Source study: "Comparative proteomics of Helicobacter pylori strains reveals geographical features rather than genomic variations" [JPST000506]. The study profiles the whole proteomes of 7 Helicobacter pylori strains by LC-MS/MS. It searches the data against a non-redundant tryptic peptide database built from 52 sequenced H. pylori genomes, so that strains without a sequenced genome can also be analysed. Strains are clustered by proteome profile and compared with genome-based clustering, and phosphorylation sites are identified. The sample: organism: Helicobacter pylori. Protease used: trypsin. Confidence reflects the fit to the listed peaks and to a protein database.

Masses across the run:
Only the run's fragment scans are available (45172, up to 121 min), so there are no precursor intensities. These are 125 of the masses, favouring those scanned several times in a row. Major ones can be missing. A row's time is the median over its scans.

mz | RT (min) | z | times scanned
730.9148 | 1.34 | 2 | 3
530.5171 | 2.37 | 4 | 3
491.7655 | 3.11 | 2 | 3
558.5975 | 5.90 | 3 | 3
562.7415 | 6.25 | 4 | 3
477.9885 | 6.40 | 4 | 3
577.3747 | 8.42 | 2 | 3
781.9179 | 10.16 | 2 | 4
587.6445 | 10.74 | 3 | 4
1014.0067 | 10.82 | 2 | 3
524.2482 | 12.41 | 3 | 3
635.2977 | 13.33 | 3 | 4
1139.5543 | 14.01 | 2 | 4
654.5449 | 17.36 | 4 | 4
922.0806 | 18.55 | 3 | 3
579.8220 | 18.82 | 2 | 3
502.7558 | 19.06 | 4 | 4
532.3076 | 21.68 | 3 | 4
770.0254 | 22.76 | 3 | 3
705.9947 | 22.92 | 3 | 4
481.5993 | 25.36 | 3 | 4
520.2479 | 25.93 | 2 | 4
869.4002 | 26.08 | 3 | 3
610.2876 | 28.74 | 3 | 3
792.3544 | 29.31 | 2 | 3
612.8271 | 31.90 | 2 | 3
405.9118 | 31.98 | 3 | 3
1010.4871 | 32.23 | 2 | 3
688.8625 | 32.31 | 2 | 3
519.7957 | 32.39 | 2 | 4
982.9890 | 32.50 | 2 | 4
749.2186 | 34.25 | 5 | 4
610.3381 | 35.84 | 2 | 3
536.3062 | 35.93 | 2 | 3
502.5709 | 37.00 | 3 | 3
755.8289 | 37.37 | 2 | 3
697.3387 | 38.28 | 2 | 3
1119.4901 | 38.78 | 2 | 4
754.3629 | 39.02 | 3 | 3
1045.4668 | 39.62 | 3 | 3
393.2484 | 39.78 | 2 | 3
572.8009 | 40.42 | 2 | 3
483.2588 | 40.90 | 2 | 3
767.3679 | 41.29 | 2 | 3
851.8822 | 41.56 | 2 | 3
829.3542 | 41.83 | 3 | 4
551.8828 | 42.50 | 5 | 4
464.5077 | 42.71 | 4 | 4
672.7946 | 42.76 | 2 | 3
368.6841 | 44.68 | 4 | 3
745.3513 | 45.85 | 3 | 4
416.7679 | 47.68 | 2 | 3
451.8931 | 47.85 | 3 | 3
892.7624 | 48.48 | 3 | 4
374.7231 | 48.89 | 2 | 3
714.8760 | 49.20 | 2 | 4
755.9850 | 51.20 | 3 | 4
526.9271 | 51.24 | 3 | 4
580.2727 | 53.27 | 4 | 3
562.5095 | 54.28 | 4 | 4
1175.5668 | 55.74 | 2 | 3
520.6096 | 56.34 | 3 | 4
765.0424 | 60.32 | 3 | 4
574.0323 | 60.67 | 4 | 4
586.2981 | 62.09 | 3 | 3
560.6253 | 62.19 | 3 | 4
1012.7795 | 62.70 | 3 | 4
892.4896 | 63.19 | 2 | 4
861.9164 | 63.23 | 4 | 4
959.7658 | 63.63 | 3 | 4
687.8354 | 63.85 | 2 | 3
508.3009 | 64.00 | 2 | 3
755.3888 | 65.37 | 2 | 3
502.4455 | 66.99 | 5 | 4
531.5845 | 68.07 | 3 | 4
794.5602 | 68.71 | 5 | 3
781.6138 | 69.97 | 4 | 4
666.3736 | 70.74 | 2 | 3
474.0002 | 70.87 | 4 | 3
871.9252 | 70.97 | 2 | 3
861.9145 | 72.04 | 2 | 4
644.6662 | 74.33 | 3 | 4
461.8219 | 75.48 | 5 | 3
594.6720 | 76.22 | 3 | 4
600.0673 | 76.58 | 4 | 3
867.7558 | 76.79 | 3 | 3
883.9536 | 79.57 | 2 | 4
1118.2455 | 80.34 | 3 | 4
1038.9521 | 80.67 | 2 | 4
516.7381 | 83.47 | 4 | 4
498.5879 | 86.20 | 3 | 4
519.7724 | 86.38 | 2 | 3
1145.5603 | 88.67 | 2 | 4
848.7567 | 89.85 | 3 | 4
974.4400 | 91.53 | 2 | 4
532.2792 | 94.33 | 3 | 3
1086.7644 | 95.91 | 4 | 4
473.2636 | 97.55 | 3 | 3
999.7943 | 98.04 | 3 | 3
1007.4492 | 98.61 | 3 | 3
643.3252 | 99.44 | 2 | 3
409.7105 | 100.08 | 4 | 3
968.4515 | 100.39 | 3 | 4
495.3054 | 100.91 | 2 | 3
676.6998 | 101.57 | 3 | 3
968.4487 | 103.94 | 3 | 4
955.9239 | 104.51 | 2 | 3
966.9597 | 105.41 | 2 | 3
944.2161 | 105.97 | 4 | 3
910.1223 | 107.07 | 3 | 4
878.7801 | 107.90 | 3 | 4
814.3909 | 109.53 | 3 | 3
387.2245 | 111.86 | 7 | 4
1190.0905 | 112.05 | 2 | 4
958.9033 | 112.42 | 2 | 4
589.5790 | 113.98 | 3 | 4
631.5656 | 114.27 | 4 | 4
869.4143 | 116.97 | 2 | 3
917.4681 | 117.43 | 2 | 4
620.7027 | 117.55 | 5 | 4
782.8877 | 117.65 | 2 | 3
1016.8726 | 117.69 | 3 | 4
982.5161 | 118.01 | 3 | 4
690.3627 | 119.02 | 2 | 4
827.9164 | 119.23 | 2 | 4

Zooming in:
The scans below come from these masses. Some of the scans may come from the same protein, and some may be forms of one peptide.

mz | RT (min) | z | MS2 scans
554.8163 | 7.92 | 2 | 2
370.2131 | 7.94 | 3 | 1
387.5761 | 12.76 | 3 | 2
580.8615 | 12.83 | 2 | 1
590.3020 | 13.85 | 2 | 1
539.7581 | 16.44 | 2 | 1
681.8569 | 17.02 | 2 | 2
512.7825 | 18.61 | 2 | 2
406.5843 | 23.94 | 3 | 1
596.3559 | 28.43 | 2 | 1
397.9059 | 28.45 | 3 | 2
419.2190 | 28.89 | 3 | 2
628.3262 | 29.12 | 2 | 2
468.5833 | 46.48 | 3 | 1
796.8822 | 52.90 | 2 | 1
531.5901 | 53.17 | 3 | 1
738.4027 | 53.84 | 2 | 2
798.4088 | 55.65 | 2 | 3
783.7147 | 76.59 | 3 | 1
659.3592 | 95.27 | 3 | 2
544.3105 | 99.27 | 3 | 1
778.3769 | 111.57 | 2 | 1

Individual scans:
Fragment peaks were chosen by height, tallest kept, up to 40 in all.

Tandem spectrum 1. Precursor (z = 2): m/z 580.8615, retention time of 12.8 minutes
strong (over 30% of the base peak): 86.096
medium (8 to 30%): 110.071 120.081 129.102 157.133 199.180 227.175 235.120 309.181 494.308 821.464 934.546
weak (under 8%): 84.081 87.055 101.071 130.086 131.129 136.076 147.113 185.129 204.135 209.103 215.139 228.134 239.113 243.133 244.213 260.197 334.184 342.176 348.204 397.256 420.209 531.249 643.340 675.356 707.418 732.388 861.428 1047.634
Candidate peptides:
- ILLNNVPHIK (prob. 99%)
Identified fragments: y1 (147.113), y2 (260.197), y3 (397.256), y4 (494.308), y6 (707.418), y7 (821.464), y8 (934.546), y9 (1047.634), b2 (227.175), y1-H2O (129.102), y1-NH3 (130.086), a2 (199.180), int. LN (228.134), int. PH (235.120), int. LNN (342.176), int. PHI (348.204), immonium K-NH3 (84.081), immonium L/I (86.096), immonium N (87.055), immonium H (110.071)

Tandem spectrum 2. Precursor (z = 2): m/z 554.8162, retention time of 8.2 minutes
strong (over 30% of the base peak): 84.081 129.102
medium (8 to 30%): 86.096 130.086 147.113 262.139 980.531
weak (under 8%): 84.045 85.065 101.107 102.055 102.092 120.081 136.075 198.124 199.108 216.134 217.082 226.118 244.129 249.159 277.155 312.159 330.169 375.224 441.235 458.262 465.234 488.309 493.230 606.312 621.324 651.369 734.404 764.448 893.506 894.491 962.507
Candidate peptides:
- KSELYLLDK (prob. 99%)
Identified fragments: y1 (147.113), y2 (262.139), y3 (375.224), y4 (488.309), y5 (651.369), y6 (764.448), y7 (893.506), y8 (980.531), b2 (216.134), b4 (458.262), b5 (621.324), b6 (734.404), b8 (962.507), y1-H2O (129.102), y1-NH3 (130.086), y2-H2O (244.129), b2-H2O (198.124), b2-NH3 (199.108), b4-NH3 (441.235), a1 (101.107), int. SE (217.082), int. LY-CO (249.159), int. LY (277.155), int. SEL (330.169), int. SELY (493.230), immonium E-H2O (84.045), immonium K-NH3 (84.081), immonium L/I (86.096), immonium E (102.055), immonium Y (136.075)

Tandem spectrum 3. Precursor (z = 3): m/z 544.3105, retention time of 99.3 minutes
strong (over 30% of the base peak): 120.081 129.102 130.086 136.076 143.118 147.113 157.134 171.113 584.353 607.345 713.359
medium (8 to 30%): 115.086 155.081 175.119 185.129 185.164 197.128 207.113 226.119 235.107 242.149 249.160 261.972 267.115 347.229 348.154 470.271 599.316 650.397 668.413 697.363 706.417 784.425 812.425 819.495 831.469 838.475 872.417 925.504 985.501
Candidate peptides:
- REALENVLVPYSLK (prob. 99%)
Identified fragments: y1 (147.113), y3 (347.229), y5 (607.345), y6 (706.417), y7 (819.495), b4 (470.271), b5 (599.316), b6 (713.359), b7 (812.425), b8 (925.504), y1-H2O (129.102), y1-NH3 (130.086), a7 (784.425), int. PYS (348.154), immonium Y (136.076)

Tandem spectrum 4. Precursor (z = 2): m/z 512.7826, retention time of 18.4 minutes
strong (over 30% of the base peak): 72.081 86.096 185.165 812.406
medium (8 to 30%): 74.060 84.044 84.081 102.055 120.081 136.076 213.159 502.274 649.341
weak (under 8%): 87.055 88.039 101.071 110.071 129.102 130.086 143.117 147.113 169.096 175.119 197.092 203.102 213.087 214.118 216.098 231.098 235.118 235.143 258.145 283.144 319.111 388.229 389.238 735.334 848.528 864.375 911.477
Candidate peptides:
- IVYFNVNR (prob. 99%)
Identified fragments: y1 (175.119), y3 (388.229), y4 (502.274), y5 (649.341), y6 (812.406), y7 (911.477), b2 (213.159), a2 (185.165), int. NV (214.118), immonium V (72.081), immonium L/I (86.096), immonium N (87.055), immonium F (120.081), immonium Y (136.076)

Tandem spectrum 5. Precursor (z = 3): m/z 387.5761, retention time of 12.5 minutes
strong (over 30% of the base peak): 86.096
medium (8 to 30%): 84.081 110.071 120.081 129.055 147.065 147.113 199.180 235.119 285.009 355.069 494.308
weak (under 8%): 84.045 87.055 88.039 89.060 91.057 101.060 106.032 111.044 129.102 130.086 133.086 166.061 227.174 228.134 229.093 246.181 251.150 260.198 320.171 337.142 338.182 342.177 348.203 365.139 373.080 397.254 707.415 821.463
The same neutral mass as scan 1, in a different charge state and at about the same time. The peaks in common include that scan's b2, y1, y2, y3, y4, y6 and y7.
Candidate peptides:
- ILLNNVPHIK (prob. 99%)
Identified fragments: y1 (147.113), y2 (260.198), y3 (397.254), y4 (494.308), y6 (707.415), y7 (821.463), b2 (227.174), y1-H2O (129.102), y1-NH3 (130.086), a2 (199.180), int. LN (228.134), int. NN (229.093), int. PH (235.119), int. HI (251.150), int. LNN (342.177), int. PHI (348.203), immonium K-NH3 (84.081), immonium L/I (86.096), immonium N (87.055), immonium H (110.071)

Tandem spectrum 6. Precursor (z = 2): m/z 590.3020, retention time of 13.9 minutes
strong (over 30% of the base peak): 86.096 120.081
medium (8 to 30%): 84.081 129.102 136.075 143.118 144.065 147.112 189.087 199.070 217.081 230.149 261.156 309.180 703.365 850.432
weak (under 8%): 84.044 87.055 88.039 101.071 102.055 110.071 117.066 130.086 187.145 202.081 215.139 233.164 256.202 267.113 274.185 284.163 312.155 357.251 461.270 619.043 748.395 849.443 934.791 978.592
Candidate peptides:
- DTLFNQSLNK (prob. 99%)
Identified fragments: y1 (147.112), y2 (261.156), y4 (461.270), y6 (703.365), y7 (850.432), b2 (217.081), y1-H2O (129.102), y1-NH3 (130.086), b2-H2O (199.070), b3-H2O (312.155), a1 (88.039), a2 (189.087), int. TL-CO (187.145), int. TL (215.139), immonium Q-NH3 (84.044), immonium K-NH3 (84.081), immonium L/I (86.096), immonium N (87.055), immonium Q (101.071), immonium F (120.081)

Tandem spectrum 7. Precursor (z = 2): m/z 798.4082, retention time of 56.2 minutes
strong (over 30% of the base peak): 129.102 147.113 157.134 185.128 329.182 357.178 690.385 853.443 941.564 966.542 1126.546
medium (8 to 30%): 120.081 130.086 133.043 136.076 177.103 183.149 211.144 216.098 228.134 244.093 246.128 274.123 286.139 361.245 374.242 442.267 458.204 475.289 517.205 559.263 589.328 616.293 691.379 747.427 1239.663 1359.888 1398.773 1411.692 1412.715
Candidate peptides:
- IAGDLC(cam)IYTNTNIK (prob. 99%)
Identified fragments: y1 (147.113), y3 (374.242), y4 (475.289), y5 (589.328), y6 (690.385), y7 (853.443), y8 (966.542), y9 (1126.546), y10 (1239.663), y12 (1411.692), b2 (185.128), b4 (357.178), y1-H2O (129.102), y1-NH3 (130.086), a2 (157.134), a4 (329.182), int. TN (216.098), int. NI (228.134), int. AGD (244.093), int. LC(cam)-CO (246.128), int. LC(cam) (274.123), int. GDL (286.139), immonium C(cam) (133.043), immonium Y (136.076)

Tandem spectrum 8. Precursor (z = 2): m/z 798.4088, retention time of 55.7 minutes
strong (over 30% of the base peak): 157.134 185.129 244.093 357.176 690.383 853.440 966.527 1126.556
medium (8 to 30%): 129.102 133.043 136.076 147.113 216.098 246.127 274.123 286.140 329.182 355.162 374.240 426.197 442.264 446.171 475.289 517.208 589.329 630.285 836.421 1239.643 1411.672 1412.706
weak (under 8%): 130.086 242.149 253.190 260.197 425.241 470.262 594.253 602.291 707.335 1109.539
The same precursor as scan 7. Shared peaks include that scan's y3, y4, y5, y6, y7, y8, y9 and y10.
Candidate peptides:
- IAGDLC(cam)IYTNTNIK (prob. 99%)
Identified fragments: y1 (147.113), y2 (260.197), y3 (374.240), y4 (475.289), y5 (589.329), y6 (690.383), y7 (853.440), y8 (966.527), y9 (1126.556), y10 (1239.643), b2 (185.129), b3 (242.149), b4 (357.176), b5 (470.262), b6 (630.285), y1-H2O (129.102), y1-NH3 (130.086), y7-NH3 (836.421), y9-NH3 (1109.539), a2 (157.134), a4 (329.182), a5 (442.264), int. TN (216.098), int. AGD (244.093), int. LC(cam)-CO (246.127), int. LC(cam) (274.123), int. GDL (286.140), int. GDLC(cam) (446.171), immonium C(cam) (133.043), immonium Y (136.076)

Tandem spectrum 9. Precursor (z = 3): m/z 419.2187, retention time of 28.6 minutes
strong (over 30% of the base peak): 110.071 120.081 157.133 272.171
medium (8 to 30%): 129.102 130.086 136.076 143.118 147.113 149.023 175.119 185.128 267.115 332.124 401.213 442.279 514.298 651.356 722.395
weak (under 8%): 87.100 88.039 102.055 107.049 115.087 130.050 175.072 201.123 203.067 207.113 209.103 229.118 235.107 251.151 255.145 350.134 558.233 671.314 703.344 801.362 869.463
Candidate peptides:
- ALDSFAHLEPR (prob. 99%)
Identified fragments: y1 (175.119), y2 (272.171), y3 (401.213), y4 (514.298), y5 (651.356), y6 (722.395), y7 (869.463), b2 (185.128), y2-NH3 (255.145), a2 (157.133), int. DS-CO (175.072), int. LD-CO (201.123), int. DS (203.067), int. SF-CO (207.113), int. AH (209.103), int. LD (229.118), int. SF (235.107), int. HL (251.151), int. DSF-H2O (332.124), int. DSF (350.134), immonium D (88.039), immonium E (102.055), immonium H (110.071), immonium F (120.081)

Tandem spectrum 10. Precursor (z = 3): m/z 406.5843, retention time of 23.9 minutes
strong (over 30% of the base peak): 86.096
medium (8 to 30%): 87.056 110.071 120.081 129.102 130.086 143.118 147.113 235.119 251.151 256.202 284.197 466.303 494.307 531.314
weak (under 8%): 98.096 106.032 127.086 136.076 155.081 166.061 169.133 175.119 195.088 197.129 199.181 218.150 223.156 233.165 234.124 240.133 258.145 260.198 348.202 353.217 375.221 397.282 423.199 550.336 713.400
Relative to scan 1, this peptide measures about 57.02 Da heavier. Recurring here: that scan's y1, y2 and y4. Moved by the same mass: scan 1's b2 to 284.197.
Candidate peptides:
- (cam)-ILLNNVPHIK (prob. 65%)
Identified fragments: y1 (147.113), y2 (260.198), y4 (494.307), b2 (284.197), b3 (397.282), y1-H2O (129.102), y1-NH3 (130.086), a1 (143.118), a2 (256.202), int. VP-CO (169.133), int. VP (197.129), int. HI-CO (223.156), int. PH (235.119), int. HI (251.151), int. PHI (348.202), immonium L/I (86.096), immonium N (87.056), immonium H (110.071)

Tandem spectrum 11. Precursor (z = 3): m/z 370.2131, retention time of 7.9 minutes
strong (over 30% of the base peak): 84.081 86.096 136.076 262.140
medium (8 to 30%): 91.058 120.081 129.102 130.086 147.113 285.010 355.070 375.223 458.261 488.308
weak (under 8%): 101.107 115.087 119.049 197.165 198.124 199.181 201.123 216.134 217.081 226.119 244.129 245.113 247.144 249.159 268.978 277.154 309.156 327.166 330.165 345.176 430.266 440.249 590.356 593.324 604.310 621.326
The same neutral mass as scan 2, at another charge and at about the same time. The peaks in common include that scan's b2, b4, b5, y1, y2, y3 and y4.
Candidate peptides:
- KSELYLLDK (prob. 99%)
Identified fragments: y1 (147.113), y2 (262.140), y3 (375.223), y4 (488.308), b2 (216.134), b3 (345.176), b4 (458.261), b5 (621.326), y1-H2O (129.102), y1-NH3 (130.086), y2-H2O (244.129), y2-NH3 (245.113), b2-H2O (198.124), b3-H2O (327.166), b4-H2O (440.249), a1 (101.107), a4 (430.266), int. SE (217.081), int. LY-CO (249.159), int. LY (277.154), int. SEL (330.165), immonium K-NH3 (84.081), immonium L/I (86.096), immonium Y (136.076)

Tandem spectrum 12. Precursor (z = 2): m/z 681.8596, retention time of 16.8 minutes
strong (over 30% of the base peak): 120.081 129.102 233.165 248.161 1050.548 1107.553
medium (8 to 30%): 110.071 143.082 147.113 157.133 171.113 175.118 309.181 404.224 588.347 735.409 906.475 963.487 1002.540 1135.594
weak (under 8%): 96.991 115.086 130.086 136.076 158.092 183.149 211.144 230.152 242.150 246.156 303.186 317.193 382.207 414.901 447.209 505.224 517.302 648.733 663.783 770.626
Candidate peptides:
- AAIGSGGNFALSAAR (prob. 99%)
Identified fragments: y1 (175.118), y2 (246.156), y3 (317.193), y4 (404.224), y5 (517.302), y6 (588.347), y7 (735.409), y9 (906.475), y10 (963.487), y11 (1050.548), y12 (1107.553), b2 (143.082), y1-NH3 (158.092), b5-H2O (382.207), a2 (115.086), int. IG (171.113), int. AIG (242.150), immonium F (120.081)

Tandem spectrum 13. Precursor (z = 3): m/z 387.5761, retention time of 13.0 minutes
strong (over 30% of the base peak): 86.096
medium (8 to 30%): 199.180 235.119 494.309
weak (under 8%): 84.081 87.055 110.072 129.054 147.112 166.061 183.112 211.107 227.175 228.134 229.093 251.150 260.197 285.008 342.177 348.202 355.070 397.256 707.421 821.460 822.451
The same precursor as scan 5. The peaks in common include scan 5's b2, y1, y2, y3, y4, y6 and y7.
Candidate peptides:
- ILLNNVPHIK (prob. 99%)
Identified fragments: y1 (147.112), y2 (260.197), y3 (397.256), y4 (494.309), y6 (707.421), y7 (821.460), b2 (227.175), a2 (199.180), int. LN (228.134), int. NN (229.093), int. PH (235.119), int. HI (251.150), int. LNN (342.177), int. PHI (348.202), immonium K-NH3 (84.081), immonium L/I (86.096), immonium N (87.055), immonium H (110.072)

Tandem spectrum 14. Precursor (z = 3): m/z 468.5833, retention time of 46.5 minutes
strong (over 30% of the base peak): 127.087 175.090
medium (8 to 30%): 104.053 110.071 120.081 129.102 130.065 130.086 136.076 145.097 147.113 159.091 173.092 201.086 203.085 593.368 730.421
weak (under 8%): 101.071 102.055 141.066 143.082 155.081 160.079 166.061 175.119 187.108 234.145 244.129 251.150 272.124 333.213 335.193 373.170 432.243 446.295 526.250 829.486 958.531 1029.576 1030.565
Candidate peptides:
- AMTAAEVHFLSVK (prob. 99%)
Identified fragments: y1 (147.113), y3 (333.213), y4 (446.295), y5 (593.368), y6 (730.421), y7 (829.486), y8 (958.531), y9 (1029.576), b2 (203.085), y1-H2O (129.102), y1-NH3 (130.086), a2 (175.090), int. TAA (244.129), int. AAE (272.124), int. TAAE (373.170), immonium E (102.055), immonium M (104.053), immonium H (110.071), immonium F (120.081)

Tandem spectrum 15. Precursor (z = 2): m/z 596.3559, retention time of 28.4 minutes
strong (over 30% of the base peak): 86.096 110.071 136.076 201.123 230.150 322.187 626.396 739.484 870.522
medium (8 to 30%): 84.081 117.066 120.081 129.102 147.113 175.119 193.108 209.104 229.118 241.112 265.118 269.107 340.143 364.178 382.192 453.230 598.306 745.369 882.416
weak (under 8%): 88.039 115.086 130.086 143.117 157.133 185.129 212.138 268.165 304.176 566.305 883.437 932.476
Candidate peptides:
- IAHMIPGLIAR (prob. 99%)
Identified fragments: y1 (175.119), y6 (626.396), y7 (739.484), y8 (870.522), b2 (185.129), b3 (322.187), b4 (453.230), b5 (566.305), b3-H2O (304.176), a2 (157.133), int. AH (209.104), int. HM-CO (241.112), int. IPG (268.165), int. HM (269.107), int. AHM (340.143), int. HMI (382.192), immonium L/I (86.096), immonium H (110.071)

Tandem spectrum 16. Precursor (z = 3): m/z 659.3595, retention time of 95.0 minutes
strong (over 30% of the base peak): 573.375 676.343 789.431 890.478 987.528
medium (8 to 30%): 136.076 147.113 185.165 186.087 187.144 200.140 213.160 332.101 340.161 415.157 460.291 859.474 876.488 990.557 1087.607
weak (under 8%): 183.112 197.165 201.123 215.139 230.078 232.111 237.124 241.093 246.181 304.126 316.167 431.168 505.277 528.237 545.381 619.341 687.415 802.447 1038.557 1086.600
Candidate peptides:
- KFALIGGDGQVTLGNC(cam)VVK (prob. 99%)
Identified fragments: y1 (147.113), y2 (246.181), y4 (505.277), y6 (676.343), y7 (789.431), y8 (890.478), b4 (460.291), b5 (573.375), b7 (687.415), b8 (802.447), b9 (859.474), b10 (987.528), b11 (1086.600), a5 (545.381), int. VT-H2O (183.112), int. GQ (186.087), int. TL-CO (187.144), int. VT (201.123), int. TL (215.139), int. GGD (230.078), int. GNC(cam) (332.101), int. GNC(cam)V (431.168)

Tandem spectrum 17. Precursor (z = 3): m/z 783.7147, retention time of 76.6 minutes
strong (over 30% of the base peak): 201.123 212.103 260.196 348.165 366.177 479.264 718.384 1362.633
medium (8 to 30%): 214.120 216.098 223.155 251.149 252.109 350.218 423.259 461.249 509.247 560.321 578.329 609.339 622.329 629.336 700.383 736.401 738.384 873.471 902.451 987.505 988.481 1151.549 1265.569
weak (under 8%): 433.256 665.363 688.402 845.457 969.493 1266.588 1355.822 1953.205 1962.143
Candidate peptides:
- EVHIVSAHNPNYSYEWYLK (prob. 99%)
Identified fragments: y2 (260.196), y3 (423.259), y4 (609.339), y5 (738.384), y7 (988.481), y8 (1151.549), y9 (1265.569), y10 (1362.633), b3 (366.177), b4 (479.264), b5 (578.329), b6 (665.363), b7 (736.401), b8 (873.471), b9 (987.505), b3-H2O (348.165), b4-H2O (461.249), b5-H2O (560.321), b7-H2O (718.384), b9-H2O (969.493), a2 (201.123), int. NP (212.103), int. HI-CO (223.155), int. HI (251.149), int. HN (252.109), int. VHI (350.218)

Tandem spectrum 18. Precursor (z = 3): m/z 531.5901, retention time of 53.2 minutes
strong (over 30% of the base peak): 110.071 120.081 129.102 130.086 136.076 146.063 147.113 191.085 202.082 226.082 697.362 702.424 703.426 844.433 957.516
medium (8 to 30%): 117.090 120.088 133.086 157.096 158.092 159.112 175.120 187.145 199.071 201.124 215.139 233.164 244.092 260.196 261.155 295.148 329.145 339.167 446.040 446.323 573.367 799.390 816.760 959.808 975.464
Candidate peptides:
- MSNATMLFGHIENK (prob. 90%)
Identified fragments: y1 (147.113), y2 (261.155), y6 (697.362), y7 (844.433), y8 (957.516), y1-H2O (129.102), y1-NH3 (130.086), a2 (191.085), int. SN (202.082), int. EN-H2O (226.082), int. EN (244.092), immonium H (110.071), immonium F (120.081)

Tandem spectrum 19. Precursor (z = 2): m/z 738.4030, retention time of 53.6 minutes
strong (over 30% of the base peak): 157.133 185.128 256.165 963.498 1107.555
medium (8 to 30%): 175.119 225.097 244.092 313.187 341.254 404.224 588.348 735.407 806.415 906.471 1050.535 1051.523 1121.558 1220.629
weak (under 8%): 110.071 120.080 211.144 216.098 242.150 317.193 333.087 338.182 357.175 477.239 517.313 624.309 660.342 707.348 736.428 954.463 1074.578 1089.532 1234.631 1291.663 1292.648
Compared with scan 12, this peptide measures about 113.09 Da heavier. Recurring here: scan 12's y4, y5, y6, y7, y9, y10, y11 and y12. Shifted by that mass: scan 12's b2 to 256.165 (b3 here).
Candidate peptides:
- IAAIGSGGNFALSAAR (prob. 99%)
Identified fragments: y1 (175.119), y3 (317.193), y4 (404.224), y5 (517.313), y6 (588.348), y7 (735.407), y9 (906.471), y10 (963.498), y11 (1050.535), y12 (1107.555), y13 (1220.629), y14 (1291.663), b2 (185.128), b3 (256.165), y12-H2O (1089.532), a2 (157.133), int. AIG (242.150), int. AAIG (313.187), immonium F (120.080)

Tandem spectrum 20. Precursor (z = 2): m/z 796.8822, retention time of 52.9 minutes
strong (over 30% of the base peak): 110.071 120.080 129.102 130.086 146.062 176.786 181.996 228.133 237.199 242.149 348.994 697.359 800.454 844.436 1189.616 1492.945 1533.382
Candidate peptides:
- MSNATMLFGHIENK (prob. 60%)
Identified fragments: y6 (697.359), y7 (844.436), y10 (1189.616), y1-H2O (129.102), y1-NH3 (130.086), immonium H (110.071), immonium F (120.080)

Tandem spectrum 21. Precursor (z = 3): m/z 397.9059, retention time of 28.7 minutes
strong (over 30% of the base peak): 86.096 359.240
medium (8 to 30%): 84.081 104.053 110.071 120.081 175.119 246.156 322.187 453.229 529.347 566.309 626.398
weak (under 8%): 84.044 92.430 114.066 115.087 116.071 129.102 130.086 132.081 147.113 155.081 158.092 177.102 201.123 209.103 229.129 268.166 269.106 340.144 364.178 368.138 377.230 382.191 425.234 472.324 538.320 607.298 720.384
Same neutral mass as scan 15, in a different charge state and at about the same time. Recurring here: scan 15's b3, b4, b5, y1 and y6.
Candidate peptides:
- IAHMIPGLIAR (prob. 99%)
Identified fragments: y1 (175.119), y2 (246.156), y3 (359.240), y4 (472.324), y5 (529.347), y6 (626.398), b3 (322.187), b4 (453.229), b5 (566.309), b7 (720.384), y1-NH3 (158.092), y2-NH3 (229.129), a4 (425.234), a5 (538.320), int. PG (155.081), int. AH (209.103), int. IPG (268.166), int. HM (269.106), int. AHM (340.144), int. HMI (382.191), immonium L/I (86.096), immonium M (104.053), immonium H (110.071)

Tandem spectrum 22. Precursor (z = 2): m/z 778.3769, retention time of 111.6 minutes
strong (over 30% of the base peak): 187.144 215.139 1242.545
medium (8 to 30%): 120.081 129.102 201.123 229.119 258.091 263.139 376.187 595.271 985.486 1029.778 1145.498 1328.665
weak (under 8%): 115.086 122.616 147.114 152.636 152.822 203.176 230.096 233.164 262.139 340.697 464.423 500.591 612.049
Candidate peptides:
- TLVPC(cam)NLYGEFDK (prob. 99%)
Identified fragments: y1 (147.114), y2 (262.139), y5 (595.271), y9 (1145.498), y10 (1242.545), b2 (215.139), y1-H2O (129.102), a2 (187.144), int. PC(cam)-CO (230.096), int. PC(cam) (258.091), immonium F (120.081)

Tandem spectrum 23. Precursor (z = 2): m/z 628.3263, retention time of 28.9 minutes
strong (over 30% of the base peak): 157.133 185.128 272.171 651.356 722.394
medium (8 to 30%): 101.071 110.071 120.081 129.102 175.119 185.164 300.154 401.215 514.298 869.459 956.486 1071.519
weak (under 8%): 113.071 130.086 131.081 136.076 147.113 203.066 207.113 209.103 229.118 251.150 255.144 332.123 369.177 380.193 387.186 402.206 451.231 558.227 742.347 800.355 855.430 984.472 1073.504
The same neutral mass as scan 9, at another charge and at about the same time. Shared peaks include scan 9's b2, y1, y2, y3, y4, y5, y6 and y7.
Candidate peptides:
- ALDSFAHLEPR (prob. 99%)
Identified fragments: y1 (175.119), y2 (272.171), y3 (401.215), y4 (514.298), y5 (651.356), y6 (722.394), y7 (869.459), y8 (956.486), y9 (1071.519), b2 (185.128), b3 (300.154), b4 (387.186), b7 (742.347), b8 (855.430), b9 (984.472), y2-NH3 (255.144), b4-H2O (369.177), a2 (157.133), int. DS (203.066), int. AH (209.103), int. LD (229.118), int. HL (251.150), int. HLE (380.193), int. AHLE (451.231), immonium H (110.071), immonium F (120.081)

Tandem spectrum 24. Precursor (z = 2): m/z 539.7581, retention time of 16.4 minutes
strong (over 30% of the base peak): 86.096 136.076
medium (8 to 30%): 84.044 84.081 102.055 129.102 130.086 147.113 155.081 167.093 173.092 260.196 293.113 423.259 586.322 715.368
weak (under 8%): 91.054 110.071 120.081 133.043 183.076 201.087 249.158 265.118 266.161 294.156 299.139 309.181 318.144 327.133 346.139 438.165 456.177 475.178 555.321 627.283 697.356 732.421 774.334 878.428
Candidate peptides:
- EAYEYYLK (prob. 99%)
Identified fragments: y1 (147.113), y2 (260.196), y3 (423.259), y4 (586.322), y5 (715.368), y6 (878.428), b2 (201.087), y1-H2O (129.102), y1-NH3 (130.086), y5-H2O (697.356), b2-H2O (183.076), b3-H2O (346.139), b4-H2O (475.178), a1 (102.055), a2 (173.092), int. YE-CO (265.118), int. YE (293.113), int. YY-CO (299.139), int. YY (327.133), int. YEY-H2O (438.165), int. YEY (456.177), immonium E-H2O (84.044), immonium K-NH3 (84.081), immonium L/I (86.096), immonium Y (136.076)

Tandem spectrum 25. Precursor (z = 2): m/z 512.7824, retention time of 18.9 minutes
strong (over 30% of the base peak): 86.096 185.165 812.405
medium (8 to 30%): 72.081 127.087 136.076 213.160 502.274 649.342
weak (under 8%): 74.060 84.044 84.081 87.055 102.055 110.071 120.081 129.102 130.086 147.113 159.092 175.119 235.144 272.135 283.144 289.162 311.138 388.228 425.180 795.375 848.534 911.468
The same precursor as scan 4. The peaks in common include that scan's b2, y1, y3, y4, y5, y6 and y7.
Candidate peptides:
- IVYFNVNR (prob. 99%)
Identified fragments: y1 (175.119), y2 (289.162), y3 (388.228), y4 (502.274), y5 (649.342), y6 (812.405), y7 (911.468), b2 (213.160), y2-NH3 (272.135), y6-NH3 (795.375), a2 (185.165), int. YF-CO (283.144), int. YF (311.138), int. YFN (425.180), immonium V (72.081), immonium L/I (86.096), immonium N (87.055), immonium F (120.081), immonium Y (136.076)

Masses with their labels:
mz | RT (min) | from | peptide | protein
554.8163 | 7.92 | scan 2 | KSELYLLDK | wbcJ
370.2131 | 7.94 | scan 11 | KSELYLLDK | wbcJ
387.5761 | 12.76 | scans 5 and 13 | ILLNNVPHIK | Aminodeoxyfutalosine synthase (A0AAD1G3H0)
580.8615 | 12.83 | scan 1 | ILLNNVPHIK | Aminodeoxyfutalosine synthase (A0AAD1G3H0)
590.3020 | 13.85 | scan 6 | DTLFNQSLNK | cmoA
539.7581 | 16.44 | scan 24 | EAYEYYLK | wbcJ
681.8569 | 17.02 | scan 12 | AAIGSGGNFALSAAR | hslV
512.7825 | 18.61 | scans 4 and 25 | IVYFNVNR | Aminodeoxyfutalosine synthase (A0AAD1G3H0)
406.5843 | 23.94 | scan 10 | (cam)-ILLNNVPHIK (uncertain) | Aminodeoxyfutalosine synthase (A0AAD1G3H0), if the peptide is right
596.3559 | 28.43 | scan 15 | IAHMIPGLIAR | wbcJ
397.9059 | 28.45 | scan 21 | IAHMIPGLIAR | wbcJ
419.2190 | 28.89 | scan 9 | ALDSFAHLEPR | a variant or close relative of hslV
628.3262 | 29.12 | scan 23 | ALDSFAHLEPR | a variant or close relative of hslV
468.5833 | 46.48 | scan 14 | AMTAAEVHFLSVK | a variant or close relative of Aminodeoxyfutalosine synthase (A0AAD1G3H0)
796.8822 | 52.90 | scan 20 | MSNATMLFGHIENK (uncertain) | Aminodeoxyfutalosine synthase (A0AAD1G3H0), if the peptide is right
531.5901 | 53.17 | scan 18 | MSNATMLFGHIENK | Aminodeoxyfutalosine synthase (A0AAD1G3H0)
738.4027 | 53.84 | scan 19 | IAAIGSGGNFALSAAR | hslV
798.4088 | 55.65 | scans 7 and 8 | IAGDLC(cam)IYTNTNIK | hslV
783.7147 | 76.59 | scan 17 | EVHIVSAHNPNYSYEWYLK | Aminodeoxyfutalosine synthase (A0AAD1G3H0)
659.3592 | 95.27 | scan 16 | KFALIGGDGQVTLGNC(cam)VVK | hslV
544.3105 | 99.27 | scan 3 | REALENVLVPYSLK | cmoA
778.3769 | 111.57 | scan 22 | TLVPC(cam)NLYGEFDK | wbcJ

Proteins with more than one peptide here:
- Scans 1, 4, 5, 13, 14, 17, 18 and 25: 5 peptides of Aminodeoxyfutalosine synthase (mqnE_1, A0AAD1G3H0) or of its close relatives. Scans 10 and 20 may belong here too.
- Scans 2, 11, 15, 21, 22 and 24: 4 peptides of GDP-L-fucose synthase (wbcJ, A0A238GTE1). These scans cover residues 36-44, 160-172, 177-187 and 299-306 of its 310 residues.
- Scans 3 and 6: 2 peptides of Carboxy-S-adenosyl-L-methionine synthase (cmoA, A0AAE5NZX5). These scans cover residues 3-12 and 203-216 of its 247 residues.
- Scans 7, 8, 9, 12, 16, 19 and 23: 5 peptides of ATP-dependent protease subunit HslV (hslV, Q9ZLW2) or of its close relatives.